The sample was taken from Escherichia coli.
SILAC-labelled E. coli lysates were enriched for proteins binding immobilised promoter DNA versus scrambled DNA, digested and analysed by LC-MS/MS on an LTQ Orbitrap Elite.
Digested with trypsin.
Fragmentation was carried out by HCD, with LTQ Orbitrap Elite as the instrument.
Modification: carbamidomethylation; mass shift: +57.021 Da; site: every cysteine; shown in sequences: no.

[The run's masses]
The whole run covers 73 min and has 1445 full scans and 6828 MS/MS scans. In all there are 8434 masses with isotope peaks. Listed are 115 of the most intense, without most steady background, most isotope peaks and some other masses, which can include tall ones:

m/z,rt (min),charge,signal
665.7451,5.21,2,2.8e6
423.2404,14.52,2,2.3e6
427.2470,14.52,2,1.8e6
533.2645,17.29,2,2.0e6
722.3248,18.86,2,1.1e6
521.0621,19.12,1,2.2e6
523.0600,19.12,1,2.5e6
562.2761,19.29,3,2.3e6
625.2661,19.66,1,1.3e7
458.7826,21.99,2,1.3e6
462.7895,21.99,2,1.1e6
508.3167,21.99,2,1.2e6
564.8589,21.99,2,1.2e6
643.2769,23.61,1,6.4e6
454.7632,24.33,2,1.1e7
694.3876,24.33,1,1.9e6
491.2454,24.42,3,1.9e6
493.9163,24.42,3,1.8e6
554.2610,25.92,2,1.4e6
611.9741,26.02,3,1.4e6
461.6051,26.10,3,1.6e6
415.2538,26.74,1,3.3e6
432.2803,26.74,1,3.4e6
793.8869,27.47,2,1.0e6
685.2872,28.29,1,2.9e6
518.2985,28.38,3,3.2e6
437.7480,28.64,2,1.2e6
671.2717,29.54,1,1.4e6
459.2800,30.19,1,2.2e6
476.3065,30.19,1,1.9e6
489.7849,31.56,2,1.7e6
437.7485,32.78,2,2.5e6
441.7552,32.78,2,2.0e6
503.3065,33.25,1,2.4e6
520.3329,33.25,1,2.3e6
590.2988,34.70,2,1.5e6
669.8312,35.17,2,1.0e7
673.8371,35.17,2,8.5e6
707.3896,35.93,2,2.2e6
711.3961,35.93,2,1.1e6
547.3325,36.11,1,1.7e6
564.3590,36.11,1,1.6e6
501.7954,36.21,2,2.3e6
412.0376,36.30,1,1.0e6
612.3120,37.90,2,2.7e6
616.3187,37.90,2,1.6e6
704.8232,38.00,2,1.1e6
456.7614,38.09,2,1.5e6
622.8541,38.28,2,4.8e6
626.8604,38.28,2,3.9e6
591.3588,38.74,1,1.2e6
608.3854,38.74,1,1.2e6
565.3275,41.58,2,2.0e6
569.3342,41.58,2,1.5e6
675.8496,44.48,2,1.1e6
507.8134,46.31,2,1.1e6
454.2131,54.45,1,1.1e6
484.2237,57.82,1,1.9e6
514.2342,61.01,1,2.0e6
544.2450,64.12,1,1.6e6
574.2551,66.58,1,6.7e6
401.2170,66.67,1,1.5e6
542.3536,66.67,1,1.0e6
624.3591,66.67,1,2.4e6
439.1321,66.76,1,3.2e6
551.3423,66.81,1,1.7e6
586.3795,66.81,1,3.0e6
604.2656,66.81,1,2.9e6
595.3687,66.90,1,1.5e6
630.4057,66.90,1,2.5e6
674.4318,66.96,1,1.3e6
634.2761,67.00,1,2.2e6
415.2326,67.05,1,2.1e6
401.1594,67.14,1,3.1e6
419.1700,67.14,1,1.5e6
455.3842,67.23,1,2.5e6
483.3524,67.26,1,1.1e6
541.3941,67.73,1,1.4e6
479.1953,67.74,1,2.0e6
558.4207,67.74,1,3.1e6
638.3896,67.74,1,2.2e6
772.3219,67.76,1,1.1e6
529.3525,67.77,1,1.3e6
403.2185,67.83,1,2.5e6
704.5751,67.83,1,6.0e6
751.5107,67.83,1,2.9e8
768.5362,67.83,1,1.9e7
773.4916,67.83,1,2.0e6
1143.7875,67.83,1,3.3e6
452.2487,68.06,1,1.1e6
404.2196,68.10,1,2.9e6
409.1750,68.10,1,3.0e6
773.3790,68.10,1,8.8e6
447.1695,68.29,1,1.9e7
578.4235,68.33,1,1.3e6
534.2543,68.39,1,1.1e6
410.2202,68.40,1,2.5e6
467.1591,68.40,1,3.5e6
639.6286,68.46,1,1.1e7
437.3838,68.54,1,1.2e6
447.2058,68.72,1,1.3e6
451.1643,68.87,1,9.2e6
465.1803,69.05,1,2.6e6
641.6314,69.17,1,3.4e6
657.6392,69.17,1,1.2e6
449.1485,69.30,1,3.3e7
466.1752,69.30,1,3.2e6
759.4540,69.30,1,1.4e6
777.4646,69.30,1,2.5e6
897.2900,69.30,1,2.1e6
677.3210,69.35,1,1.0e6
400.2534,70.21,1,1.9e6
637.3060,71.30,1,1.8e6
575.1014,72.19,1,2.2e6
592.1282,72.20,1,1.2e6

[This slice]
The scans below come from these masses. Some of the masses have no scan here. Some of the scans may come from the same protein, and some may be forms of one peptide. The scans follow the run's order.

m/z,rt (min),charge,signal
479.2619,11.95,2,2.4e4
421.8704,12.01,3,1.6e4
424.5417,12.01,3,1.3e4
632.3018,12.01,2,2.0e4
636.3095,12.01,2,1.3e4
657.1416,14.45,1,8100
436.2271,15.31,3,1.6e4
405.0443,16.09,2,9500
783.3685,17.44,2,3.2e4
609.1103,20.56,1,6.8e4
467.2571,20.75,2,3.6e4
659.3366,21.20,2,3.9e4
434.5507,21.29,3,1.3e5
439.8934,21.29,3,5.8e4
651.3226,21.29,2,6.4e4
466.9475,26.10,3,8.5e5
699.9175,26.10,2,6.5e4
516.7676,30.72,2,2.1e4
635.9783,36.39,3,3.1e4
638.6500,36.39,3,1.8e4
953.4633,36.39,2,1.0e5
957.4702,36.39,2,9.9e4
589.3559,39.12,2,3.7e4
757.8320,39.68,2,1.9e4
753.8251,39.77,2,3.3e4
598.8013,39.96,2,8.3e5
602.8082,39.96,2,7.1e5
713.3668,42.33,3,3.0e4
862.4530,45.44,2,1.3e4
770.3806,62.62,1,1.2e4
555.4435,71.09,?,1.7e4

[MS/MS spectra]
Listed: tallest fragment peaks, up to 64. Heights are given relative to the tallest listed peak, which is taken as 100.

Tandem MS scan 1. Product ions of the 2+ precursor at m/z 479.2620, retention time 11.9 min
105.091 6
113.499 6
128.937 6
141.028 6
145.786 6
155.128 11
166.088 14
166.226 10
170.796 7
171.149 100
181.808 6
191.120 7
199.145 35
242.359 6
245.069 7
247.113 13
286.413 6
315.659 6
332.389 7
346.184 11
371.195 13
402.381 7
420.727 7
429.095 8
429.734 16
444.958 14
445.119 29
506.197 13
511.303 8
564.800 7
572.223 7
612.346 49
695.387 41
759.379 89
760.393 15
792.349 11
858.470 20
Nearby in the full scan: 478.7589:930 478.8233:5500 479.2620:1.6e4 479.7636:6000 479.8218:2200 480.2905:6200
Leading candidate: VVM(ox)TADAVK(+8) (confidence 0.99)
Source protein: Large ribosomal subunit protein uL4 (rplD, P60725)
Explained peaks:
105.091 6 unknown
113.499 6 unknown
128.937 6 unknown
141.028 6 unknown
145.786 6 unknown
155.128 11 y1
166.088 14 unknown
166.226 10 unknown
170.796 7 unknown
171.149 100 a2
181.808 6 unknown
191.120 7 unknown
199.145 35 b2
242.359 6 unknown
245.069 7 unknown
247.113 13 internal VM(ox)
286.413 6 unknown
315.659 6 unknown
332.389 7 unknown
346.184 11 b3
371.195 13 y7-H2O(2+)
402.381 7 unknown
420.727 7 y8-H2O(2+)
429.095 8 unknown
429.734 16 y8(2+)
444.958 14 unknown
445.119 29 unknown
506.197 13 unknown
511.303 8 y5
564.800 7 unknown
572.223 7 unknown
612.346 49 y6
695.387 41 y7-CH4SO
759.379 89 y7
760.393 15 y7+i
792.349 11 unknown
858.470 20 y8

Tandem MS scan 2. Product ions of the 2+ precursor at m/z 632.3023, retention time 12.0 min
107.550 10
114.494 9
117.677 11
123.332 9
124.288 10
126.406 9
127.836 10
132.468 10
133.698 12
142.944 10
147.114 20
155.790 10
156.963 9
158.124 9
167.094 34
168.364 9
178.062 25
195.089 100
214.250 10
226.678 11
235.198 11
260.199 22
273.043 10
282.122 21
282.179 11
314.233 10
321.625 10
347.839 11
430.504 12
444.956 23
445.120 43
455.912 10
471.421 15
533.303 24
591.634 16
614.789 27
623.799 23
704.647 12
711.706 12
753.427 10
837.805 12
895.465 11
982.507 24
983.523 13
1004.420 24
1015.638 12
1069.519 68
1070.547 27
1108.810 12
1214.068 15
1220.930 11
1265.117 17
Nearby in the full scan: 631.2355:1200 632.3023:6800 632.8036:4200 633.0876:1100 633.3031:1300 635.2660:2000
Leading candidate: GHSSAQYSGEIK (confidence 0.99)
Source protein: Inhibitor of g-type lysozyme (pliG, P76002)
Explained peaks:
107.550 10 unknown
114.494 9 unknown
117.677 11 unknown
123.332 9 unknown
124.288 10 unknown
126.406 9 unknown
127.836 10 unknown
132.468 10 unknown
133.698 12 unknown
142.944 10 unknown
147.114 20 y1
155.790 10 unknown
156.963 9 unknown
158.124 9 unknown
167.094 34 a2
168.364 9 unknown
178.062 25 unknown
195.089 100 b2
214.250 10 unknown
226.678 11 unknown
235.198 11 unknown
260.199 22 y2
273.043 10 unknown
282.122 21 b3
282.179 11 unknown
314.233 10 unknown
321.625 10 unknown
347.839 11 unknown
430.504 12 unknown
444.956 23 unknown
445.120 43 unknown
455.912 10 unknown
471.421 15 unknown
533.303 24 y5
591.634 16 unknown
614.789 27 unknown
623.799 23 parent-NH3(2+)
704.647 12 unknown
711.706 12 unknown
753.427 10 unknown
837.805 12 unknown
895.465 11 y8
982.507 24 y9
983.523 13 y9+i
1004.420 24 b10
1015.638 12 unknown
1069.519 68 y10
1070.547 27 unknown
1108.810 12 unknown
1214.068 15 unknown
1220.930 11 unknown
1265.117 17 unknown

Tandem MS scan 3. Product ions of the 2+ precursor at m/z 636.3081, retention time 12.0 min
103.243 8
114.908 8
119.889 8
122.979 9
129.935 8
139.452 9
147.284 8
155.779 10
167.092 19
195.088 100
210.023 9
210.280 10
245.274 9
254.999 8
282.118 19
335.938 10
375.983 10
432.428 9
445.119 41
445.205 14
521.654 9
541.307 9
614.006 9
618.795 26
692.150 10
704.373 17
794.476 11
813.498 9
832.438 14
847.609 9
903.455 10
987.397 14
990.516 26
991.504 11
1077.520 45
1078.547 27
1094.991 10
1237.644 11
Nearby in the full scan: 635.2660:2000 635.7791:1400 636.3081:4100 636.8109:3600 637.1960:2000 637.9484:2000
Compared with scan 2, the neutral mass is about 8.01 Da heavier. Recurring here: scan 2's b2 and b3. Shifted by that mass: that scan's y5 to 541.307, y9 to 990.516, y10 to 1077.520.
Leading candidate: GHSSAQYSGEIK(+8) (confidence 0.99)
Source protein: Inhibitor of g-type lysozyme (pliG, P76002)
Explained peaks:
103.243 8 unknown
114.908 8 unknown
119.889 8 unknown
122.979 9 unknown
129.935 8 unknown
139.452 9 unknown
147.284 8 unknown
155.779 10 unknown
167.092 19 a2
195.088 100 b2
210.023 9 unknown
210.280 10 unknown
245.274 9 unknown
254.999 8 unknown
282.118 19 b3
335.938 10 unknown
375.983 10 unknown
432.428 9 unknown
445.119 41 unknown
445.205 14 unknown
521.654 9 unknown
541.307 9 y5
614.006 9 unknown
618.795 26 unknown
692.150 10 unknown
704.373 17 y6
794.476 11 unknown
813.498 9 unknown
832.438 14 y7
847.609 9 unknown
903.455 10 y8
987.397 14 b10-NH3
990.516 26 y9
991.504 11 y9+i
1077.520 45 y10
1078.547 27 unknown
1094.991 10 unknown
1237.644 11 unknown

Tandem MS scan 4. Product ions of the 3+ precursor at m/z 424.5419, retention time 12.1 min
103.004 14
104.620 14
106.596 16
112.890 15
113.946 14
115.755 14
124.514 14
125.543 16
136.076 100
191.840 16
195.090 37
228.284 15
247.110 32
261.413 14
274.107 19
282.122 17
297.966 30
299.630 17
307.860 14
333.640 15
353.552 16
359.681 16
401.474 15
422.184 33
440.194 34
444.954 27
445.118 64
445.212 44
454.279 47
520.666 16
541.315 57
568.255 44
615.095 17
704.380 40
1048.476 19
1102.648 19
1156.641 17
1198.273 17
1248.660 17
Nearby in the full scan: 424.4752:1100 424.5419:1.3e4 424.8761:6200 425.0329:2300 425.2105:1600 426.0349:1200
The same neutral mass as scan 3, at another charge and at about the same time. Recurring here: that scan's b2, b3, y5 and y6.
Leading candidate: GHSSAQYSGEIK(+8) (confidence 0.99)
Source protein: Inhibitor of g-type lysozyme (pliG, P76002)
Explained peaks:
103.004 14 unknown
104.620 14 unknown
106.596 16 unknown
112.890 15 unknown
113.946 14 unknown
115.755 14 unknown
124.514 14 unknown
125.543 16 unknown
136.076 100 immonium Y
191.840 16 unknown
195.090 37 b2
228.284 15 unknown
247.110 32 unknown
261.413 14 unknown
274.107 19 internal SGE
282.122 17 b3
297.966 30 unknown
299.630 17 unknown
307.860 14 unknown
333.640 15 unknown
353.552 16 unknown
359.681 16 unknown
401.474 15 unknown
422.184 33 b5-H2O
440.194 34 b5
444.954 27 unknown
445.118 64 unknown
445.212 44 unknown
454.279 47 y4
520.666 16 unknown
541.315 57 y5
568.255 44 b6
615.095 17 unknown
704.380 40 y6
1048.476 19 unknown
1102.648 19 unknown
1156.641 17 unknown
1198.273 17 unknown
1248.660 17 unknown

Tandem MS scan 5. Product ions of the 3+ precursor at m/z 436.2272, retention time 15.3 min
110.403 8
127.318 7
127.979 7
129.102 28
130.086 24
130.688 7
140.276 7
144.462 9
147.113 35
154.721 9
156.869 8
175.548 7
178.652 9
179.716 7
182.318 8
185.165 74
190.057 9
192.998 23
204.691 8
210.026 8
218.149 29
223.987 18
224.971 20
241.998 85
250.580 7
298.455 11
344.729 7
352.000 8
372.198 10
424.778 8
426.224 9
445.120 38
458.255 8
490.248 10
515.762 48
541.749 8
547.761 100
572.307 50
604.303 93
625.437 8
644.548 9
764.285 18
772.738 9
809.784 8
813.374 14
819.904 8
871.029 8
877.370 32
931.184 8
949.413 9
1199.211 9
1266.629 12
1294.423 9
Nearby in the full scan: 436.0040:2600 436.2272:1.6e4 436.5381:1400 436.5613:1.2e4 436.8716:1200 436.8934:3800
Leading candidate: VIDEM(ox)RSELAK (confidence 0.99)
Source protein: Ribulose-phosphate 3-epimerase (rpe, P0AG09)
Explained peaks:
110.403 8 unknown
127.318 7 unknown
127.979 7 unknown
129.102 28 y1-H2O
130.086 24 y1-NH3
130.688 7 unknown
140.276 7 unknown
144.462 9 unknown
147.113 35 y1
154.721 9 unknown
156.869 8 unknown
175.548 7 unknown
178.652 9 unknown
179.716 7 unknown
182.318 8 unknown
185.165 74 a2
190.057 9 unknown
192.998 23 unknown
204.691 8 unknown
210.026 8 unknown
218.149 29 y2
223.987 18 unknown
224.971 20 unknown
241.998 85 unknown
250.580 7 unknown
298.455 11 unknown
344.729 7 unknown
352.000 8 unknown
372.198 10 unknown
424.778 8 unknown
426.224 9 unknown
445.120 38 unknown
458.255 8 y8-CH4SO(2+)
490.248 10 y8(2+)
515.762 48 y9-CH4SO(2+)
541.749 8 unknown
547.761 100 y9(2+)
572.307 50 y10-CH4SO(2+)
604.303 93 y10(2+)
625.437 8 unknown
644.548 9 unknown
764.285 18 unknown
772.738 9 unknown
809.784 8 unknown
813.374 14 unknown
819.904 8 unknown
871.029 8 unknown
877.370 32 unknown
931.184 8 unknown
949.413 9 unknown
1199.211 9 unknown
1266.629 12 unknown
1294.423 9 unknown

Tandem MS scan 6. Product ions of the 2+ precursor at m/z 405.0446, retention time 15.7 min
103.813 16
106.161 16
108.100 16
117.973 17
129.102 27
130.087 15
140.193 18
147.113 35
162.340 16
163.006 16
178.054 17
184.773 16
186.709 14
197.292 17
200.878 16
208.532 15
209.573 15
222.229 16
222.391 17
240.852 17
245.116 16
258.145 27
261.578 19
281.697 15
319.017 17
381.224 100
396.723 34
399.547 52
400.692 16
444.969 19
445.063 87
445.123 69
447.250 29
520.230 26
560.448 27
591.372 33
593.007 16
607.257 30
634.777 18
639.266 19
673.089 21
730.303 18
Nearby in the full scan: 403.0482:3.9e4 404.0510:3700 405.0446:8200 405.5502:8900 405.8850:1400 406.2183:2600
Leading candidate: unknown

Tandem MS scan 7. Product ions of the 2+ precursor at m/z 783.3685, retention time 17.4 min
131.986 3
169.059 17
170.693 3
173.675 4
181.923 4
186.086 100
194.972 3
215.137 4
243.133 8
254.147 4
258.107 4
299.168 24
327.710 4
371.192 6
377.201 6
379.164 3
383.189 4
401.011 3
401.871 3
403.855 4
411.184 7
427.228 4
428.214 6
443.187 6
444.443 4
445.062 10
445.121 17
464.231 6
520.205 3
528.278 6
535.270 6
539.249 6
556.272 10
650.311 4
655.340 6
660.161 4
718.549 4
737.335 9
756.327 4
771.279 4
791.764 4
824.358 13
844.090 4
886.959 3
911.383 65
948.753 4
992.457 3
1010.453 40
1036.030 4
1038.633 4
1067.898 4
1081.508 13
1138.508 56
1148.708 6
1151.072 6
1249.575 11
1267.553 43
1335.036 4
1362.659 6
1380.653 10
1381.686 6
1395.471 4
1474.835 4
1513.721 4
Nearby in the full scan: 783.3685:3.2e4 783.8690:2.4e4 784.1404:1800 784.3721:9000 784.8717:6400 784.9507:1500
Leading candidate: GQIEGAVSSSDASTEK (confidence 0.99)
Source protein: Ribose-5-phosphate isomerase A (rpiA, P0A7Z2)
Explained peaks:
131.986 3 unknown
169.059 17 b2-NH3
170.693 3 unknown
173.675 4 unknown
181.923 4 unknown
186.086 100 b2
194.972 3 unknown
215.137 4 internal IE-CO
243.133 8 internal IE
254.147 4 unknown
258.107 4 internal EGA
299.168 24 b3
327.710 4 unknown
371.192 6 internal QIE
377.201 6 y3
379.164 3 unknown
383.189 4 unknown
401.011 3 unknown
401.871 3 unknown
403.855 4 unknown
411.184 7 b4-NH3
427.228 4 unknown
428.214 6 b4
443.187 6 unknown
444.443 4 unknown
445.062 10 unknown
445.121 17 unknown
464.231 6 y4
520.205 3 unknown
528.278 6 a6
535.270 6 y5
539.249 6 b6-NH3
556.272 10 b6
650.311 4 y6
655.340 6 b7
660.161 4 unknown
718.549 4 unknown
737.335 9 y7
756.327 4 unknown
771.279 4 unknown
791.764 4 unknown
824.358 13 y8
844.090 4 unknown
886.959 3 unknown
911.383 65 y9
948.753 4 unknown
992.457 3 y10-H2O
1010.453 40 y10
1036.030 4 unknown
1038.633 4 unknown
1067.898 4 unknown
1081.508 13 y11
1138.508 56 y12
1148.708 6 unknown
1151.072 6 unknown
1249.575 11 y13-H2O
1267.553 43 y13
1335.036 4 unknown
1362.659 6 y14-H2O
1380.653 10 y14
1381.686 6 unknown
1395.471 4 unknown
1474.835 4 unknown
1513.721 4 unknown

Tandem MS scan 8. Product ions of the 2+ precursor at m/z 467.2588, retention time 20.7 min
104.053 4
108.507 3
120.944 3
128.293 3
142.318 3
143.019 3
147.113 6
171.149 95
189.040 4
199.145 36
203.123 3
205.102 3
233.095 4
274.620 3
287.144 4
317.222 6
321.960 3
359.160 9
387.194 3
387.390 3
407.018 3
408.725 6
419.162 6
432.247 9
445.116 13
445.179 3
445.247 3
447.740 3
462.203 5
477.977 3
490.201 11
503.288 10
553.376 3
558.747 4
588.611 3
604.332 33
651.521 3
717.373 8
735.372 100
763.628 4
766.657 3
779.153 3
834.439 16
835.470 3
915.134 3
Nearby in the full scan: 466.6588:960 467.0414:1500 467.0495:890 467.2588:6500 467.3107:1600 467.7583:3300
Leading candidate: VVMTADAVK (confidence 0.99)
Source protein: Large ribosomal subunit protein uL4 (rplD, P60725)
Explained peaks:
104.053 4 immonium M
108.507 3 unknown
120.944 3 unknown
128.293 3 unknown
142.318 3 unknown
143.019 3 unknown
147.113 6 y1
171.149 95 a2
189.040 4 unknown
199.145 36 b2
203.123 3 unknown
205.102 3 internal MT-CO
233.095 4 internal MT
274.620 3 unknown
287.144 4 unknown
317.222 6 y3
321.960 3 unknown
359.160 9 internal TADA
387.194 3 unknown
387.390 3 unknown
407.018 3 unknown
408.725 6 unknown
419.162 6 internal MTAD
432.247 9 y4
445.116 13 unknown
445.179 3 unknown
445.247 3 unknown
447.740 3 unknown
462.203 5 unknown
477.977 3 unknown
490.201 11 unknown
503.288 10 y5
553.376 3 unknown
558.747 4 unknown
588.611 3 unknown
604.332 33 y6
651.521 3 unknown
717.373 8 unknown
735.372 100 y7
763.628 4 unknown
766.657 3 unknown
779.153 3 unknown
834.439 16 y8
835.470 3 unknown
915.134 3 unknown

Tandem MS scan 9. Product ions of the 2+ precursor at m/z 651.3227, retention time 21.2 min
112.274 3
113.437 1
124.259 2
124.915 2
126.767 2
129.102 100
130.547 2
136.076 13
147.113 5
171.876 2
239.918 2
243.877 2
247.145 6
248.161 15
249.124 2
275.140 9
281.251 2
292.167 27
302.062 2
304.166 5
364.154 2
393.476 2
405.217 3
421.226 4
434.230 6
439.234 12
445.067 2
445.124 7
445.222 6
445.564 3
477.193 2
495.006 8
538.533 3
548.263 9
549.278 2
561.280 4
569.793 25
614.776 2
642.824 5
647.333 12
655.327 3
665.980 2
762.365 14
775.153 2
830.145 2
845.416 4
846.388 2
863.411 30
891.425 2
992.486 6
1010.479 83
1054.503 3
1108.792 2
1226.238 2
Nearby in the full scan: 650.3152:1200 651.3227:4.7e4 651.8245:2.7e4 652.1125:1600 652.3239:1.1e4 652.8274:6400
Leading candidate: YKFTDVNGETK (confidence 0.99)
Source protein: DNA-binding protein StpA (stpA, P0ACG2)
Explained peaks:
112.274 3 unknown
113.437 1 unknown
124.259 2 unknown
124.915 2 unknown
126.767 2 unknown
129.102 100 y1-H2O
130.547 2 unknown
136.076 13 immonium Y
147.113 5 y1
171.876 2 unknown
239.918 2 unknown
243.877 2 unknown
247.145 6 unknown
248.161 15 y2
249.124 2 internal FT
275.140 9 b2-NH3
281.251 2 unknown
292.167 27 b2
302.062 2 unknown
304.166 5 unknown
364.154 2 internal FTD
393.476 2 unknown
405.217 3 unknown
421.226 4 b3-H2O
434.230 6 y4
439.234 12 b3
445.067 2 unknown
445.124 7 unknown
445.222 6 unknown
445.564 3 unknown
477.193 2 unknown
495.006 8 unknown
538.533 3 unknown
548.263 9 y5
549.278 2 unknown
561.280 4 y10-NH3(2+)
569.793 25 y10(2+)
614.776 2 unknown
642.824 5 unknown
647.333 12 y6
655.327 3 unknown
665.980 2 unknown
762.365 14 y7
775.153 2 unknown
830.145 2 unknown
845.416 4 y8-H2O
846.388 2 y8-NH3
863.411 30 y8
891.425 2 unknown
992.486 6 y9-H2O
1010.479 83 y9
1054.503 3 b9
1108.792 2 unknown
1226.238 2 unknown

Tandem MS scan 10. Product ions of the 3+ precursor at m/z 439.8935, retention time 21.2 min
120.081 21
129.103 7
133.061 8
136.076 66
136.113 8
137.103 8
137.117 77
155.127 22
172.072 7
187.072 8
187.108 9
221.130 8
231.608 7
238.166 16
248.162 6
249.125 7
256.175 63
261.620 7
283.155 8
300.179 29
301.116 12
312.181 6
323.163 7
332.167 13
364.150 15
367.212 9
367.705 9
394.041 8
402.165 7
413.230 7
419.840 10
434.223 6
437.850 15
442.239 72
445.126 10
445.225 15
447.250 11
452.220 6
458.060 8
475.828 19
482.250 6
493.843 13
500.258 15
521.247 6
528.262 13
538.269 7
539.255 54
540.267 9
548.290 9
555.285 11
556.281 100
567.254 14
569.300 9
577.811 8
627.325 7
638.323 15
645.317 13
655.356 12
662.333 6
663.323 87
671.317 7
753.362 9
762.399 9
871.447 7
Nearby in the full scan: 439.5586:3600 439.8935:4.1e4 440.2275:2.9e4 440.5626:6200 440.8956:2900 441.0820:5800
Leading candidate: YK(+8)FTDVNGETK(+8) (confidence 0.99)
Source protein: DNA-binding protein StpA (stpA, P0ACG2)
Explained peaks:
120.081 21 y2-NH3(2+)
129.103 7 unknown
133.061 8 unknown
136.076 66 immonium Y
136.113 8 unknown
137.103 8 unknown
137.117 77 y1-H2O
155.127 22 y1
172.072 7 internal NG
187.072 8 internal GE
187.108 9 unknown
221.130 8 internal FT-CO
231.608 7 unknown
238.166 16 y2-H2O
248.162 6 unknown
249.125 7 internal FT
256.175 63 y2
261.620 7 unknown
283.155 8 b2-NH3
300.179 29 b2
301.116 12 internal NGE
312.181 6 unknown
323.163 7 b5-H2O(2+)
332.167 13 b5(2+)
364.150 15 internal FTD
367.212 9 y3-H2O
367.705 9 unknown
394.041 8 unknown
402.165 7 internal NGET
413.230 7 unknown
419.840 10 unknown
434.223 6 parent-NH3(3+)
437.850 15 unknown
442.239 72 y4
445.126 10 unknown
445.225 15 unknown
447.250 11 b3
452.220 6 unknown
458.060 8 unknown
475.828 19 unknown
482.250 6 unknown
493.843 13 unknown
500.258 15 internal K(+8)FTD
521.247 6 unknown
528.262 13 unknown
538.269 7 y5-H2O
539.255 54 y5-NH3
540.267 9 y5-NH3+i
548.290 9 b4
555.285 11 unknown
556.281 100 y5
567.254 14 unknown
569.300 9 y10-NH3(2+)
577.811 8 y10(2+)
627.325 7 unknown
638.323 15 y6-NH3
645.317 13 b5-H2O
655.356 12 y6
662.333 6 unknown
663.323 87 b5
671.317 7 unknown
753.362 9 y7-NH3
762.399 9 b6
871.447 7 unknown

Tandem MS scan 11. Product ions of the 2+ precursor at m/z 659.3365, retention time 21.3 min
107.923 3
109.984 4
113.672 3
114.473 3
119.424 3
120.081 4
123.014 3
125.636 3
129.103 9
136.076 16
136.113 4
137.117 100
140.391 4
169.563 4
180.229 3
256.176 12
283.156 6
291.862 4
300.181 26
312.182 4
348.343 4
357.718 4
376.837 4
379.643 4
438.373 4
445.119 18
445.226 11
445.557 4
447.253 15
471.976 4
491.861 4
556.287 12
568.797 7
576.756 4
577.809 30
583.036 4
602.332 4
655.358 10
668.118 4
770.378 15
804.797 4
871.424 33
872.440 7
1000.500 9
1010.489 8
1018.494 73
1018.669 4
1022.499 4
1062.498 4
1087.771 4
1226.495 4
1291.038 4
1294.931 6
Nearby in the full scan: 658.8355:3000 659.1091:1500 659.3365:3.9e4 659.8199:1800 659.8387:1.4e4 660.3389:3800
The same neutral mass as scan 10, in a different charge state and at about the same time. Recurring here: that scan's b2, b3, y2, y5, y6 and y10(2+).
Leading candidate: YK(+8)FTDVNGETK(+8) (confidence 0.99)
Source protein: DNA-binding protein StpA (stpA, P0ACG2)
Explained peaks:
107.923 3 unknown
109.984 4 unknown
113.672 3 unknown
114.473 3 unknown
119.424 3 unknown
120.081 4 immonium F
123.014 3 unknown
125.636 3 unknown
129.103 9 unknown
136.076 16 immonium Y
136.113 4 unknown
137.117 100 y1-H2O
140.391 4 unknown
169.563 4 unknown
180.229 3 unknown
256.176 12 y2
283.156 6 b2-NH3
291.862 4 unknown
300.181 26 b2
312.182 4 unknown
348.343 4 unknown
357.718 4 unknown
376.837 4 unknown
379.643 4 unknown
438.373 4 unknown
445.119 18 unknown
445.226 11 unknown
445.557 4 unknown
447.253 15 b3
471.976 4 unknown
491.861 4 unknown
556.287 12 y5
568.797 7 y10-H2O(2+)
576.756 4 unknown
577.809 30 y10(2+)
583.036 4 unknown
602.332 4 unknown
655.358 10 y6
668.118 4 unknown
770.378 15 y7
804.797 4 unknown
871.424 33 y8
872.440 7 y8+i
1000.500 9 y9-H2O
1010.489 8 unknown
1018.494 73 y9
1018.669 4 unknown
1022.499 4 unknown
1062.498 4 b9
1087.771 4 unknown
1226.495 4 unknown
1291.038 4 unknown
1294.931 6 unknown

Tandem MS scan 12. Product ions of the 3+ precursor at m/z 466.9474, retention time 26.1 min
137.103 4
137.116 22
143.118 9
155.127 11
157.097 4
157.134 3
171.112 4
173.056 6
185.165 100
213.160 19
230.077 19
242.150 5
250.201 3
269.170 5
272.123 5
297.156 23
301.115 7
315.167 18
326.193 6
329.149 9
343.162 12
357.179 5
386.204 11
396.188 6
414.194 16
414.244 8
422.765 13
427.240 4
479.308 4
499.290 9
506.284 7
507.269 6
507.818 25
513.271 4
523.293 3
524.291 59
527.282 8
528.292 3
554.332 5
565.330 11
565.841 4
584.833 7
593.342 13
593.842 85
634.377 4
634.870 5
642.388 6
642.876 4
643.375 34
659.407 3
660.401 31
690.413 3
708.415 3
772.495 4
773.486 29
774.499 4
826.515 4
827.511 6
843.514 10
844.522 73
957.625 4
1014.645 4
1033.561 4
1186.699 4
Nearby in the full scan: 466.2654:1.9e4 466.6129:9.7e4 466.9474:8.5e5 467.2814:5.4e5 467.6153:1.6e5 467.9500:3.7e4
Leading candidate: IVGDGIAIK(+8)PTGNK(+8) (confidence 0.99)
Source protein: PTS system glucose-specific EIIA component (crr, P69783)
Explained peaks:
137.103 4 unknown
137.116 22 y1-H2O
143.118 9 internal GI-CO
155.127 11 y1
157.097 4 internal VG
157.134 3 unknown
171.112 4 internal GI
173.056 6 internal GD
185.165 100 a2
213.160 19 b2
230.077 19 internal GDG
242.150 5 internal GIA
250.201 3 internal IK(+8)
269.170 5 y2
272.123 5 internal VGD
297.156 23 unknown
301.115 7 unknown
315.167 18 unknown
326.193 6 y3
329.149 9 internal VGDG
343.162 12 internal GDGI
357.179 5 internal DGIA
386.204 11 unknown
396.188 6 unknown
414.194 16 unknown
414.244 8 unknown
422.765 13 y8(2+)
427.240 4 y4
479.308 4 y9(2+)
499.290 9 unknown
506.284 7 y5-H2O
507.269 6 y5-NH3
507.818 25 y10(2+)
513.271 4 unknown
523.293 3 unknown
524.291 59 y5
527.282 8 unknown
528.292 3 unknown
554.332 5 unknown
565.330 11 y11(2+)
565.841 4 b12(2+)
584.833 7 y12-H2O(2+)
593.342 13 unknown
593.842 85 y12(2+)
634.377 4 y13-H2O(2+)
634.870 5 y13-H2O(2+)+i
642.388 6 y6-H2O
642.876 4 unknown
643.375 34 y13(2+)
659.407 3 unknown
660.401 31 y6
690.413 3 unknown
708.415 3 unknown
772.495 4 unknown
773.486 29 y7
774.499 4 y7+i
826.515 4 y8-H2O
827.511 6 unknown
843.514 10 unknown
844.522 73 y8
957.625 4 unknown
1014.645 4 unknown
1033.561 4 unknown
1186.699 4 unknown

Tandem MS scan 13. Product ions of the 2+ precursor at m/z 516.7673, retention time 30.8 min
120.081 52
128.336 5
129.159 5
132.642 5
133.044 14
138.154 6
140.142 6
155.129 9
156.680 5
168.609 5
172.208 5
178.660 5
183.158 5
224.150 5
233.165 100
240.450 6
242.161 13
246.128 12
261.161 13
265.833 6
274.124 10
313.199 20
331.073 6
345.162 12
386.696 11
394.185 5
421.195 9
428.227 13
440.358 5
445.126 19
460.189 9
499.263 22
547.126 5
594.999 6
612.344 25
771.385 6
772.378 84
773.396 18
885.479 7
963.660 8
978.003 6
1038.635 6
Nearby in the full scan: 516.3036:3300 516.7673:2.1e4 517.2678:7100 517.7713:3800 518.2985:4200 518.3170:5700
Leading candidate: FICIADASK(+8) (confidence 0.99)
Source protein: Ribose-5-phosphate isomerase A (rpiA, P0A7Z2)
Explained peaks:
120.081 52 immonium F
128.336 5 unknown
129.159 5 unknown
132.642 5 unknown
133.044 14 immonium C(cam)
138.154 6 unknown
140.142 6 unknown
155.129 9 y1
156.680 5 unknown
168.609 5 unknown
172.208 5 unknown
178.660 5 unknown
183.158 5 unknown
224.150 5 y2-H2O
233.165 100 a2
240.450 6 unknown
242.161 13 y2
246.128 12 internal IC-CO
261.161 13 b2
265.833 6 unknown
274.124 10 internal IC
313.199 20 y3
331.073 6 unknown
345.162 12 internal CIA
386.696 11 y7(2+)
394.185 5 unknown
421.195 9 b3
428.227 13 y4
440.358 5 unknown
445.126 19 unknown
460.189 9 internal CIAD
499.263 22 y5
547.126 5 unknown
594.999 6 unknown
612.344 25 y6
771.385 6 unknown
772.378 84 y7
773.396 18 unknown
885.479 7 y8
963.660 8 unknown
978.003 6 unknown
1038.635 6 unknown

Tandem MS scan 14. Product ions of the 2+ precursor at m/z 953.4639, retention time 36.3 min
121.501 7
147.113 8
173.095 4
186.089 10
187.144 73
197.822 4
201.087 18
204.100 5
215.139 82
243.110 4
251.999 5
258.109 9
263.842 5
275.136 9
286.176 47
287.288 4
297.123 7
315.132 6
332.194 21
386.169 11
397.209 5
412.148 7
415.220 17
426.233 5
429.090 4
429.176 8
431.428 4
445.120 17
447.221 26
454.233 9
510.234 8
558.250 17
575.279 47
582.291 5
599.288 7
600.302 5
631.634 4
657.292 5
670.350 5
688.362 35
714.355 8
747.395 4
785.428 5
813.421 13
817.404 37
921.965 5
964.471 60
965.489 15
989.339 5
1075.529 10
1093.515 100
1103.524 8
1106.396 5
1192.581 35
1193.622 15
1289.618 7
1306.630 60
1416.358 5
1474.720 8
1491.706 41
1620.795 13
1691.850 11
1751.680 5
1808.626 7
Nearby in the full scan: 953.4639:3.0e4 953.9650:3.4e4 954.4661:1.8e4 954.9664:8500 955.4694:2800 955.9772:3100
Leading candidate: TLAEGQNVEFEIQDGQK (confidence 0.99)
Source protein: Cold shock-like protein CspC (cspC, P0A9Y8)
Explained peaks:
121.501 7 unknown
147.113 8 y1
173.095 4 internal AE-CO
186.089 10 internal GQ
187.144 73 a2
197.822 4 unknown
201.087 18 internal AE
204.100 5 unknown
215.139 82 b2
243.110 4 internal QN
251.999 5 unknown
258.109 9 internal AEG
263.842 5 unknown
275.136 9 unknown
286.176 47 b3
287.288 4 unknown
297.123 7 internal EGQ-H2O
315.132 6 internal EGQ
332.194 21 y3
386.169 11 internal AEGQ
397.209 5 b4-H2O
412.148 7 unknown
415.220 17 b4
426.233 5 unknown
429.090 4 unknown
429.176 8 internal EGQN
431.428 4 unknown
445.120 17 unknown
447.221 26 y4
454.233 9 b5-H2O
510.234 8 unknown
558.250 17 y5-NH3
575.279 47 y5
582.291 5 b6-H2O
599.288 7 unknown
600.302 5 b6
631.634 4 unknown
657.292 5 unknown
670.350 5 y6-H2O
688.362 35 y6
714.355 8 b7
747.395 4 unknown
785.428 5 a8
813.421 13 b8
817.404 37 y7
921.965 5 unknown
964.471 60 y8
965.489 15 y8+i
989.339 5 unknown
1075.529 10 y9-H2O
1093.515 100 y9
1103.524 8 unknown
1106.396 5 unknown
1192.581 35 y10
1193.622 15 unknown
1289.618 7 y11-NH3
1306.630 60 y11
1416.358 5 unknown
1474.720 8 unknown
1491.706 41 y13
1620.795 13 unknown
1691.850 11 unknown
1751.680 5 unknown
1808.626 7 unknown

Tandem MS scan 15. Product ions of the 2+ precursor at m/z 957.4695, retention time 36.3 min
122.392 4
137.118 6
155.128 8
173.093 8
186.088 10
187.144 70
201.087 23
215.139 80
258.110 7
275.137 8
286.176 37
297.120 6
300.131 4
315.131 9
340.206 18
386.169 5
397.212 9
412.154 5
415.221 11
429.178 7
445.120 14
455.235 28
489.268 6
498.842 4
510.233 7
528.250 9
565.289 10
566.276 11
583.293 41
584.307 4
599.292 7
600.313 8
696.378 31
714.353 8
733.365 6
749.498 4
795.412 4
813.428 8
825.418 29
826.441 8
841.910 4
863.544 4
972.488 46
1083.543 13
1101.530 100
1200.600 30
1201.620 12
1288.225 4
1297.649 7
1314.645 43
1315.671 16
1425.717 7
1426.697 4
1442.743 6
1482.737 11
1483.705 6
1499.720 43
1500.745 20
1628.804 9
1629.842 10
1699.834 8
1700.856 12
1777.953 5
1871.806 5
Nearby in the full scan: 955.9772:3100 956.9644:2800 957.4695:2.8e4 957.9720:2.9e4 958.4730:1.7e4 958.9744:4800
Compared with scan 14, this peptide measures about 8.01 Da heavier. Recurring here: that scan's b2, b3, b4, b7 and b8. Shifted by that mass: that scan's y1 to 155.128, y3 to 340.206, y4 to 455.235, y5 to 583.293, y6 to 696.378.
Leading candidate: TLAEGQNVEFEIQDGQK(+8) (confidence 0.99)
Source protein: Cold shock-like protein CspC (cspC, P0A9Y8)
Explained peaks:
122.392 4 unknown
137.118 6 y1-H2O
155.128 8 y1
173.093 8 internal AE-CO
186.088 10 internal GQ
187.144 70 a2
201.087 23 internal AE
215.139 80 b2
258.110 7 internal AEG
275.137 8 unknown
286.176 37 b3
297.120 6 internal EGQ-H2O
300.131 4 internal GQN
315.131 9 internal EGQ
340.206 18 y3
386.169 5 internal AEGQ
397.212 9 b4-H2O
412.154 5 unknown
415.221 11 b4
429.178 7 internal EGQN
445.120 14 unknown
455.235 28 y4
489.268 6 unknown
498.842 4 unknown
510.233 7 unknown
528.250 9 unknown
565.289 10 y5-H2O
566.276 11 y5-NH3
583.293 41 y5
584.307 4 unknown
599.292 7 unknown
600.313 8 unknown
696.378 31 y6
714.353 8 b7
733.365 6 unknown
749.498 4 unknown
795.412 4 b8-H2O
813.428 8 b8
825.418 29 y7
826.441 8 unknown
841.910 4 unknown
863.544 4 unknown
972.488 46 y8
1083.543 13 y9-H2O
1101.530 100 y9
1200.600 30 y10
1201.620 12 y10+i
1288.225 4 unknown
1297.649 7 unknown
1314.645 43 y11
1315.671 16 y11+i
1425.717 7 unknown
1426.697 4 unknown
1442.743 6 unknown
1482.737 11 unknown
1483.705 6 unknown
1499.720 43 y13
1500.745 20 y13+i
1628.804 9 unknown
1629.842 10 unknown
1699.834 8 y15
1700.856 12 y15+i
1777.953 5 unknown
1871.806 5 unknown

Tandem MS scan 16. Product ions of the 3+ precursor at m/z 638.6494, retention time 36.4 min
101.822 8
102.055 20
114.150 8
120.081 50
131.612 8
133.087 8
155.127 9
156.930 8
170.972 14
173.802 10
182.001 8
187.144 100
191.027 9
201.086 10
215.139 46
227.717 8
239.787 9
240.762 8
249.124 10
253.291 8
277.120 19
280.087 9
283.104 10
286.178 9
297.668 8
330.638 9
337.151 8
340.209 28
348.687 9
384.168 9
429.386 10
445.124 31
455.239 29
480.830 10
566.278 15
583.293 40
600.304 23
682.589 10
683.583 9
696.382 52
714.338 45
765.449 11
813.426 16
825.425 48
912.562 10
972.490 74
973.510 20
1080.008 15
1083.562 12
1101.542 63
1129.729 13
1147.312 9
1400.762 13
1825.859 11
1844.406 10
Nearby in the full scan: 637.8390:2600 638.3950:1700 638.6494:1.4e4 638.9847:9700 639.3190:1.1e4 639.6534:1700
Same neutral mass as scan 15, at another charge and at about the same time. Shared peaks include that scan's y1, y3, y4, y5, y6, y7, y8 and y9.
Leading candidate: TLAEGQNVEFEIQDGQK(+8) (confidence 0.99)
Source protein: Cold shock-like protein CspC (cspC, P0A9Y8)
Explained peaks:
101.822 8 unknown
102.055 20 immonium E
114.150 8 unknown
120.081 50 immonium F
131.612 8 unknown
133.087 8 unknown
155.127 9 y1
156.930 8 unknown
170.972 14 unknown
173.802 10 unknown
182.001 8 unknown
187.144 100 a2
191.027 9 unknown
201.086 10 internal AE
215.139 46 b2
227.717 8 unknown
239.787 9 unknown
240.762 8 unknown
249.124 10 internal EF-CO
253.291 8 unknown
277.120 19 internal EF
280.087 9 unknown
283.104 10 unknown
286.178 9 b3
297.668 8 unknown
330.638 9 unknown
337.151 8 unknown
340.209 28 y3
348.687 9 y6(2+)
384.168 9 unknown
429.386 10 unknown
445.124 31 unknown
455.239 29 y4
480.830 10 unknown
566.278 15 y5-NH3
583.293 40 y5
600.304 23 b6
682.589 10 unknown
683.583 9 unknown
696.382 52 y6
714.338 45 b7
765.449 11 unknown
813.426 16 b8
825.425 48 y7
912.562 10 unknown
972.490 74 y8
973.510 20 unknown
1080.008 15 unknown
1083.562 12 unknown
1101.542 63 y9
1129.729 13 unknown
1147.312 9 unknown
1400.762 13 unknown
1825.859 11 unknown
1844.406 10 unknown

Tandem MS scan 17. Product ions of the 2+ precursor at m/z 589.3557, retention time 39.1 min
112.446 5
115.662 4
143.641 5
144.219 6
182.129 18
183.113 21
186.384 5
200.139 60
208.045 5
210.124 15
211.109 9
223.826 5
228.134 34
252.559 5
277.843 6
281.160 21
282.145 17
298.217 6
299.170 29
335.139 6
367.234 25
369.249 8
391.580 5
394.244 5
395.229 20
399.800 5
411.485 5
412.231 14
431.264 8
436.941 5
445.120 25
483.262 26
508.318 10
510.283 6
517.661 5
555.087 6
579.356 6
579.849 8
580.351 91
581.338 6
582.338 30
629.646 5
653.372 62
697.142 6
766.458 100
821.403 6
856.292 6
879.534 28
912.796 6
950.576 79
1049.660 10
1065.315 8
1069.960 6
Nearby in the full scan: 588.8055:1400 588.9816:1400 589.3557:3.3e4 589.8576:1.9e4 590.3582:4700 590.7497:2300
Leading candidate: QVAILAVAGAEK(+8) (confidence 0.99)
Source protein: ATP synthase subunit b (atpF, P0ABA2)
Explained peaks:
112.446 5 unknown
115.662 4 unknown
143.641 5 unknown
144.219 6 unknown
182.129 18 unknown
183.113 21 unknown
186.384 5 unknown
200.139 60 a2
208.045 5 unknown
210.124 15 b2-H2O
211.109 9 b2-NH3
223.826 5 unknown
228.134 34 b2
252.559 5 unknown
277.843 6 unknown
281.160 21 b3-H2O
282.145 17 b3-NH3
298.217 6 internal AIL
299.170 29 b3
335.139 6 unknown
367.234 25 unknown
369.249 8 internal AILA
391.580 5 unknown
394.244 5 b4-H2O
395.229 20 b4-NH3
399.800 5 unknown
411.485 5 unknown
412.231 14 y4
431.264 8 y9-H2O(2+)
436.941 5 unknown
445.120 25 unknown
483.262 26 y5
508.318 10 b5-NH3
510.283 6 unknown
517.661 5 unknown
555.087 6 unknown
579.356 6 b6-NH3
579.849 8 unknown
580.351 91 parent-H2O(2+)
581.338 6 unknown
582.338 30 y6
629.646 5 unknown
653.372 62 y7
697.142 6 unknown
766.458 100 b8
821.403 6 unknown
856.292 6 unknown
879.534 28 y9
912.796 6 unknown
950.576 79 y10
1049.660 10 y11
1065.315 8 unknown
1069.960 6 unknown

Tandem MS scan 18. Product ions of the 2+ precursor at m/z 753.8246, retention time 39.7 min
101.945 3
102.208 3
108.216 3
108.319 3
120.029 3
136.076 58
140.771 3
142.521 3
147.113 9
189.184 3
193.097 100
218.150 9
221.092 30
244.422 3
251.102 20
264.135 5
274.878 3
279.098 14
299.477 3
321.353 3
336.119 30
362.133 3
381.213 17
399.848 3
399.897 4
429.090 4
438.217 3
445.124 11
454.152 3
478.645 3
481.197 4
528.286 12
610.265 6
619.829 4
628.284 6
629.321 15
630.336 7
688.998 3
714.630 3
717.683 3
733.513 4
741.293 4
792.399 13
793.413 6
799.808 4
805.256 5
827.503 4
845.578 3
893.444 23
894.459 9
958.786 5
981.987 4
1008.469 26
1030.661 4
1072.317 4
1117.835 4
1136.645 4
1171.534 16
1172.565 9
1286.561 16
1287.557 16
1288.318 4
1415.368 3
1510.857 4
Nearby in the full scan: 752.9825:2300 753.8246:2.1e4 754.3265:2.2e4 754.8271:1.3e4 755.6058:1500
Leading candidate: GYDYDTYTFYAK (confidence 0.99)
Source protein: Inhibitor of g-type lysozyme (pliG, P76002)
Explained peaks:
101.945 3 unknown
102.208 3 unknown
108.216 3 unknown
108.319 3 unknown
120.029 3 unknown
136.076 58 immonium Y
140.771 3 unknown
142.521 3 unknown
147.113 9 y1
189.184 3 unknown
193.097 100 a2
218.150 9 y2
221.092 30 b2
244.422 3 unknown
251.102 20 internal YD-CO
264.135 5 unknown
274.878 3 unknown
279.098 14 internal YD
299.477 3 unknown
321.353 3 unknown
336.119 30 b3
362.133 3 unknown
381.213 17 y3
399.848 3 unknown
399.897 4 unknown
429.090 4 unknown
438.217 3 y7-H2O(2+)
445.124 11 unknown
454.152 3 unknown
478.645 3 unknown
481.197 4 internal DTYT
528.286 12 y4
610.265 6 unknown
619.829 4 unknown
628.284 6 unknown
629.321 15 unknown
630.336 7 unknown
688.998 3 unknown
714.630 3 unknown
717.683 3 unknown
733.513 4 unknown
741.293 4 unknown
792.399 13 y6
793.413 6 y6+i
799.808 4 unknown
805.256 5 unknown
827.503 4 unknown
845.578 3 unknown
893.444 23 y7
894.459 9 y7+i
958.786 5 unknown
981.987 4 unknown
1008.469 26 y8
1030.661 4 unknown
1072.317 4 unknown
1117.835 4 unknown
1136.645 4 unknown
1171.534 16 y9
1172.565 9 unknown
1286.561 16 y10
1287.557 16 y10+i
1288.318 4 unknown
1415.368 3 unknown
1510.857 4 unknown

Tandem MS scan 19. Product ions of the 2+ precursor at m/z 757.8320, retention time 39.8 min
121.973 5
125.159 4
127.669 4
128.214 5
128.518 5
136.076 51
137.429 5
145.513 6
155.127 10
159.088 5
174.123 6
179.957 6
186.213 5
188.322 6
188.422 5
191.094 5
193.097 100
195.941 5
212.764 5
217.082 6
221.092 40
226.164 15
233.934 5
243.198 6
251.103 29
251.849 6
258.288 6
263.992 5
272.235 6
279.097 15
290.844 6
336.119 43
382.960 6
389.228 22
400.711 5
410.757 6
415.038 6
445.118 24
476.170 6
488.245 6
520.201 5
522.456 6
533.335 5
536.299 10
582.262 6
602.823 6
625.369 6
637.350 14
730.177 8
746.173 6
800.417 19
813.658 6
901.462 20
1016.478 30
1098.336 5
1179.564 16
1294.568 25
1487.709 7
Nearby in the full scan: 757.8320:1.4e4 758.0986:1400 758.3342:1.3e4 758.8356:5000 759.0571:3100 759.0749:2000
Against scan 18, this peptide measures about 8.01 Da heavier. Recurring here: scan 18's b2 and b3. Shifted by that mass: that scan's y1 to 155.127, y2 to 226.164, y3 to 389.228, y4 to 536.299, y6 to 800.417.
Leading candidate: GYDYDTYTFYAK(+8) (confidence 0.99)
Source protein: Inhibitor of g-type lysozyme (pliG, P76002)
Explained peaks:
121.973 5 unknown
125.159 4 unknown
127.669 4 unknown
128.214 5 unknown
128.518 5 unknown
136.076 51 immonium Y
137.429 5 unknown
145.513 6 unknown
155.127 10 y1
159.088 5 unknown
174.123 6 unknown
179.957 6 unknown
186.213 5 unknown
188.322 6 unknown
188.422 5 unknown
191.094 5 unknown
193.097 100 a2
195.941 5 unknown
212.764 5 unknown
217.082 6 internal DT
221.092 40 b2
226.164 15 y2
233.934 5 unknown
243.198 6 unknown
251.103 29 internal YD-CO
251.849 6 unknown
258.288 6 unknown
263.992 5 unknown
272.235 6 unknown
279.097 15 internal YD
290.844 6 unknown
336.119 43 b3
382.960 6 unknown
389.228 22 y3
400.711 5 y6(2+)
410.757 6 unknown
415.038 6 unknown
445.118 24 unknown
476.170 6 unknown
488.245 6 unknown
520.201 5 unknown
522.456 6 unknown
533.335 5 unknown
536.299 10 y4
582.262 6 unknown
602.823 6 unknown
625.369 6 unknown
637.350 14 y5
730.177 8 unknown
746.173 6 unknown
800.417 19 y6
813.658 6 unknown
901.462 20 y7
1016.478 30 y8
1098.336 5 unknown
1179.564 16 y9
1294.568 25 y10
1487.709 7 unknown

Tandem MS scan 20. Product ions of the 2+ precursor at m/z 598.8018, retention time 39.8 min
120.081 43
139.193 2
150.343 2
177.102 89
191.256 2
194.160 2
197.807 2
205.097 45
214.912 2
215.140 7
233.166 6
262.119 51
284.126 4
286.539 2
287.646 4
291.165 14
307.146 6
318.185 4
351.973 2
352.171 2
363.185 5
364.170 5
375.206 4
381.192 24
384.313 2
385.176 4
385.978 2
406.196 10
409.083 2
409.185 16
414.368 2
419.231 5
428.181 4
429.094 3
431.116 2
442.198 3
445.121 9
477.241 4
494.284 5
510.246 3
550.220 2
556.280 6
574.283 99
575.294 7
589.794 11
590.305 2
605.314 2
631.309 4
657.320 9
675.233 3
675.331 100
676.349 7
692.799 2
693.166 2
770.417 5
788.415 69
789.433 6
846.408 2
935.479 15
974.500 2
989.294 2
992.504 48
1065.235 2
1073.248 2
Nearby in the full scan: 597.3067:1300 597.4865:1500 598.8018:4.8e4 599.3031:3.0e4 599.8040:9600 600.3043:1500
Leading candidate: GFGFITPADGSK (confidence 0.99)
Source protein: Cold shock-like protein CspC (cspC, P0A9Y8)
Explained peaks:
120.081 43 immonium F
139.193 2 unknown
150.343 2 unknown
177.102 89 a2
191.256 2 unknown
194.160 2 unknown
197.807 2 unknown
205.097 45 b2
214.912 2 unknown
215.140 7 internal IT
233.166 6 unknown
262.119 51 b3
284.126 4 internal PAD
286.539 2 unknown
287.646 4 y6(2+)
291.165 14 y3
307.146 6 unknown
318.185 4 internal GFI
351.973 2 unknown
352.171 2 internal FGF
363.185 5 unknown
364.170 5 unknown
375.206 4 unknown
381.192 24 a4
384.313 2 unknown
385.176 4 internal TPAD
385.978 2 unknown
406.196 10 y4
409.083 2 unknown
409.185 16 b4
414.368 2 unknown
419.231 5 internal GFIT
428.181 4 internal PADGS
429.094 3 unknown
431.116 2 unknown
442.198 3 unknown
445.121 9 unknown
477.241 4 unknown
494.284 5 unknown
510.246 3 unknown
550.220 2 unknown
556.280 6 y6-H2O
574.283 99 y6
575.294 7 y6+i
589.794 11 parent-H2O(2+)
590.305 2 parent-H2O(2+)+i
605.314 2 b6-H2O
631.309 4 unknown
657.320 9 y7-H2O
675.233 3 unknown
675.331 100 y7
676.349 7 unknown
692.799 2 unknown
693.166 2 unknown
770.417 5 unknown
788.415 69 y8
789.433 6 unknown
846.408 2 unknown
935.479 15 y9
974.500 2 y10-H2O
989.294 2 unknown
992.504 48 y10
1065.235 2 unknown
1073.248 2 unknown

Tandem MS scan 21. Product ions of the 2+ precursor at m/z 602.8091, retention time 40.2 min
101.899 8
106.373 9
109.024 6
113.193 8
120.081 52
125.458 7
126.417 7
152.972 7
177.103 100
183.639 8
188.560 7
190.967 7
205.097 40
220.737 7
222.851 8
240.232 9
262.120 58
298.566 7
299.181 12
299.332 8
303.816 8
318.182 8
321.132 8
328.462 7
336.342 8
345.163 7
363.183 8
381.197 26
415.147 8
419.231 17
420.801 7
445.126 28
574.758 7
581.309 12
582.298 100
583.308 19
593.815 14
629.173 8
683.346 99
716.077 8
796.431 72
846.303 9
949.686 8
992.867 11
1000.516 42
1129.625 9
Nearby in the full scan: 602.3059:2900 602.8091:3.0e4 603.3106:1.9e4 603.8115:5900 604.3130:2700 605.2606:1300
Compared with scan 20, the neutral mass is about 8.01 Da heavier. Recurring here: scan 20's b2 and b3. Moved by the same mass: scan 20's y3 to 299.181, y6 to 582.298, y7 to 683.346, y8 to 796.431, y10 to 1000.516.
Leading candidate: GFGFITPADGSK(+8) (confidence 0.99)
Source protein: Cold shock-like protein CspC (cspC, P0A9Y8)
Explained peaks:
101.899 8 unknown
106.373 9 unknown
109.024 6 unknown
113.193 8 unknown
120.081 52 immonium F
125.458 7 unknown
126.417 7 unknown
152.972 7 unknown
177.103 100 a2
183.639 8 unknown
188.560 7 unknown
190.967 7 unknown
205.097 40 b2
220.737 7 unknown
222.851 8 unknown
240.232 9 unknown
262.120 58 b3
298.566 7 unknown
299.181 12 y3
299.332 8 unknown
303.816 8 unknown
318.182 8 internal GFI
321.132 8 unknown
328.462 7 unknown
336.342 8 unknown
345.163 7 unknown
363.183 8 unknown
381.197 26 unknown
415.147 8 unknown
419.231 17 internal GFIT
420.801 7 unknown
445.126 28 unknown
574.758 7 unknown
581.309 12 unknown
582.298 100 y6
583.308 19 y6+i
593.815 14 unknown
629.173 8 unknown
683.346 99 y7
716.077 8 unknown
796.431 72 y8
846.303 9 unknown
949.686 8 unknown
992.867 11 unknown
1000.516 42 y10
1129.625 9 unknown

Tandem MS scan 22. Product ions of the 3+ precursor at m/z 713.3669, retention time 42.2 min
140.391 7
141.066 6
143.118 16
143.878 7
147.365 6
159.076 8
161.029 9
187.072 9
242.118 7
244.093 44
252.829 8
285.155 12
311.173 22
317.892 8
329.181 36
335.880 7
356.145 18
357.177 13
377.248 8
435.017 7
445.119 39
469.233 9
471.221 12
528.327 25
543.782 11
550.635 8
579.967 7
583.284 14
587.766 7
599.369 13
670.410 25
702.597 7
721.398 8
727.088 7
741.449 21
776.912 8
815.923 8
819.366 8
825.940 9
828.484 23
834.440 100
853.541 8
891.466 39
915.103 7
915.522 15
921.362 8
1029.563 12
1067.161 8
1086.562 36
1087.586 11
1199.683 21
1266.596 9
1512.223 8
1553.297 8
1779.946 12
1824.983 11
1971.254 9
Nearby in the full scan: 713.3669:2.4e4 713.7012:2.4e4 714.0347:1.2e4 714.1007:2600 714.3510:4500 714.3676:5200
Leading candidate: ADGINPEELLGNSSAAAPRAGK (confidence 0.99)
Source protein: DNA-binding protein StpA (stpA, P0ACG2)
Explained peaks:
140.391 7 unknown
141.066 6 unknown
143.118 16 unknown
143.878 7 unknown
147.365 6 unknown
159.076 8 a2
161.029 9 unknown
187.072 9 b2
242.118 7 unknown
244.093 44 b3
252.829 8 unknown
285.155 12 internal GIN
311.173 22 internal AAAP
317.892 8 unknown
329.181 36 a4
335.880 7 unknown
356.145 18 internal PEE
357.177 13 b4
377.248 8 unknown
435.017 7 unknown
445.119 39 unknown
469.233 9 internal PEEL
471.221 12 b5
528.327 25 y5
543.782 11 y12(2+)
550.635 8 unknown
579.967 7 unknown
583.284 14 unknown
587.766 7 unknown
599.369 13 y6
670.410 25 y7
702.597 7 unknown
721.398 8 y15(2+)
727.088 7 unknown
741.449 21 y8
776.912 8 y16-H2O(2+)
815.923 8 unknown
819.366 8 unknown
825.940 9 y17-NH3(2+)
828.484 23 y9
834.440 100 y17(2+)
853.541 8 unknown
891.466 39 y18(2+)
915.103 7 unknown
915.522 15 y10
921.362 8 unknown
1029.563 12 y11
1067.161 8 unknown
1086.562 36 y12
1087.586 11 unknown
1199.683 21 y13
1266.596 9 unknown
1512.223 8 unknown
1553.297 8 unknown
1779.946 12 unknown
1824.983 11 unknown
1971.254 9 unknown

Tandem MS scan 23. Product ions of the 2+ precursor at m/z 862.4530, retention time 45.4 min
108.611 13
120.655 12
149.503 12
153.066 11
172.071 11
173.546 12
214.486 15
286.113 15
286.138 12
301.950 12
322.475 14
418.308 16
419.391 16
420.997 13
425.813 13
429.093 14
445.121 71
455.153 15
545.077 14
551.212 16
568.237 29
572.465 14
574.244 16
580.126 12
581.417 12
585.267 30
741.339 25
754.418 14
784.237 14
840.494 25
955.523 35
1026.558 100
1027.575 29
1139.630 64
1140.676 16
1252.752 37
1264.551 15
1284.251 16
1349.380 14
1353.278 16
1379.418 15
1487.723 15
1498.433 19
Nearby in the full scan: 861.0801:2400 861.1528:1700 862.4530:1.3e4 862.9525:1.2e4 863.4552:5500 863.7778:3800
Leading candidate: DANGNLLADGDSVTIIK(+8) (confidence 0.90)
Source protein: Protein YjdM (yjdM, P0AFJ3)
Explained peaks:
108.611 13 unknown
120.655 12 unknown
149.503 12 unknown
153.066 11 unknown
172.071 11 unknown
173.546 12 unknown
214.486 15 unknown
286.113 15 internal NGN
286.138 12 unknown
301.950 12 unknown
322.475 14 unknown
418.308 16 unknown
419.391 16 unknown
420.997 13 unknown
425.813 13 unknown
429.093 14 unknown
445.121 71 unknown
455.153 15 b5-NH3
545.077 14 unknown
551.212 16 unknown
568.237 29 b6-NH3
572.465 14 unknown
574.244 16 unknown
580.126 12 unknown
581.417 12 y5
585.267 30 b6
741.339 25 unknown
754.418 14 unknown
784.237 14 unknown
840.494 25 y8
955.523 35 y9
1026.558 100 y10
1027.575 29 y10+i
1139.630 64 y11
1140.676 16 unknown
1252.752 37 y12
1264.551 15 unknown
1284.251 16 unknown
1349.380 14 unknown
1353.278 16 unknown
1379.418 15 unknown
1487.723 15 unknown
1498.433 19 unknown

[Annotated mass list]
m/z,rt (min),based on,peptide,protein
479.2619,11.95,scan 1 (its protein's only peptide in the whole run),VVM(ox)TADAVK(+8),rplD (rests on one peptide)
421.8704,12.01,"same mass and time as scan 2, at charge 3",GHSSAQYSGEIK,pliG
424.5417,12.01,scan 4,GHSSAQYSGEIK(+8),pliG
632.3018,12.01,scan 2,GHSSAQYSGEIK,pliG
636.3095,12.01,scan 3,GHSSAQYSGEIK(+8),pliG
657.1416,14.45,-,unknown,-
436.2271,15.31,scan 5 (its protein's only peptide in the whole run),VIDEM(ox)RSELAK,rpe (rests on one peptide)
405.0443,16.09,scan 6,unknown,-
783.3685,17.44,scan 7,GQIEGAVSSSDASTEK,rpiA
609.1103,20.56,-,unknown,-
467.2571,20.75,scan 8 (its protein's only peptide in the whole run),VVMTADAVK,rplD (rests on one peptide)
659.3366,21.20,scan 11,YK(+8)FTDVNGETK(+8),stpA
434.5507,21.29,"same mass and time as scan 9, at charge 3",YKFTDVNGETK,stpA
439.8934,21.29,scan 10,YK(+8)FTDVNGETK(+8),stpA
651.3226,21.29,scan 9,YKFTDVNGETK,stpA
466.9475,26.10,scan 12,IVGDGIAIK(+8)PTGNK(+8),crr
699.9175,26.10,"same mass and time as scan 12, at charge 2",IVGDGIAIK(+8)PTGNK(+8),crr
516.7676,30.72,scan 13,FICIADASK(+8),rpiA
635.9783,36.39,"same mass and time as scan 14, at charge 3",TLAEGQNVEFEIQDGQK,cspC
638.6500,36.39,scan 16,TLAEGQNVEFEIQDGQK(+8),cspC
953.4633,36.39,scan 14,TLAEGQNVEFEIQDGQK,cspC
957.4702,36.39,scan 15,TLAEGQNVEFEIQDGQK(+8),cspC
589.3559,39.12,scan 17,QVAILAVAGAEK(+8),atpF
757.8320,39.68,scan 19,GYDYDTYTFYAK(+8),pliG
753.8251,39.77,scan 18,GYDYDTYTFYAK,pliG
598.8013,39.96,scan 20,GFGFITPADGSK,cspC
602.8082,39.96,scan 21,GFGFITPADGSK(+8),cspC
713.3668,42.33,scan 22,ADGINPEELLGNSSAAAPRAGK,stpA
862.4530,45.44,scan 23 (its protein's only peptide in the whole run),DANGNLLADGDSVTIIK(+8),yjdM (rests on one peptide)
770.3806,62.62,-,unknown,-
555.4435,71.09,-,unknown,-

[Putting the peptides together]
- Scans 2, 3, 4, 18 and 19: 2 peptides of Inhibitor of g-type lysozyme (pliG, P76002). These scans cover residues 34-57 of its 133 residues.
- Scans 7 and 13: 2 peptides of Ribose-5-phosphate isomerase A (rpiA, P0A7Z2). These scans cover residues 44-59 and 113-121 of its 219 residues.
- Scans 9, 10, 11 and 22: 2 peptides of DNA-binding protein StpA (stpA, P0ACG2). These scans cover residues 67-88 and 97-107 of its 134 residues.
- Scans 14, 15, 16, 20 and 21: 2 peptides of Cold shock-like protein CspC (cspC, P0A9Y8). These scans cover residues 16-27 and 43-59 of its 69 residues.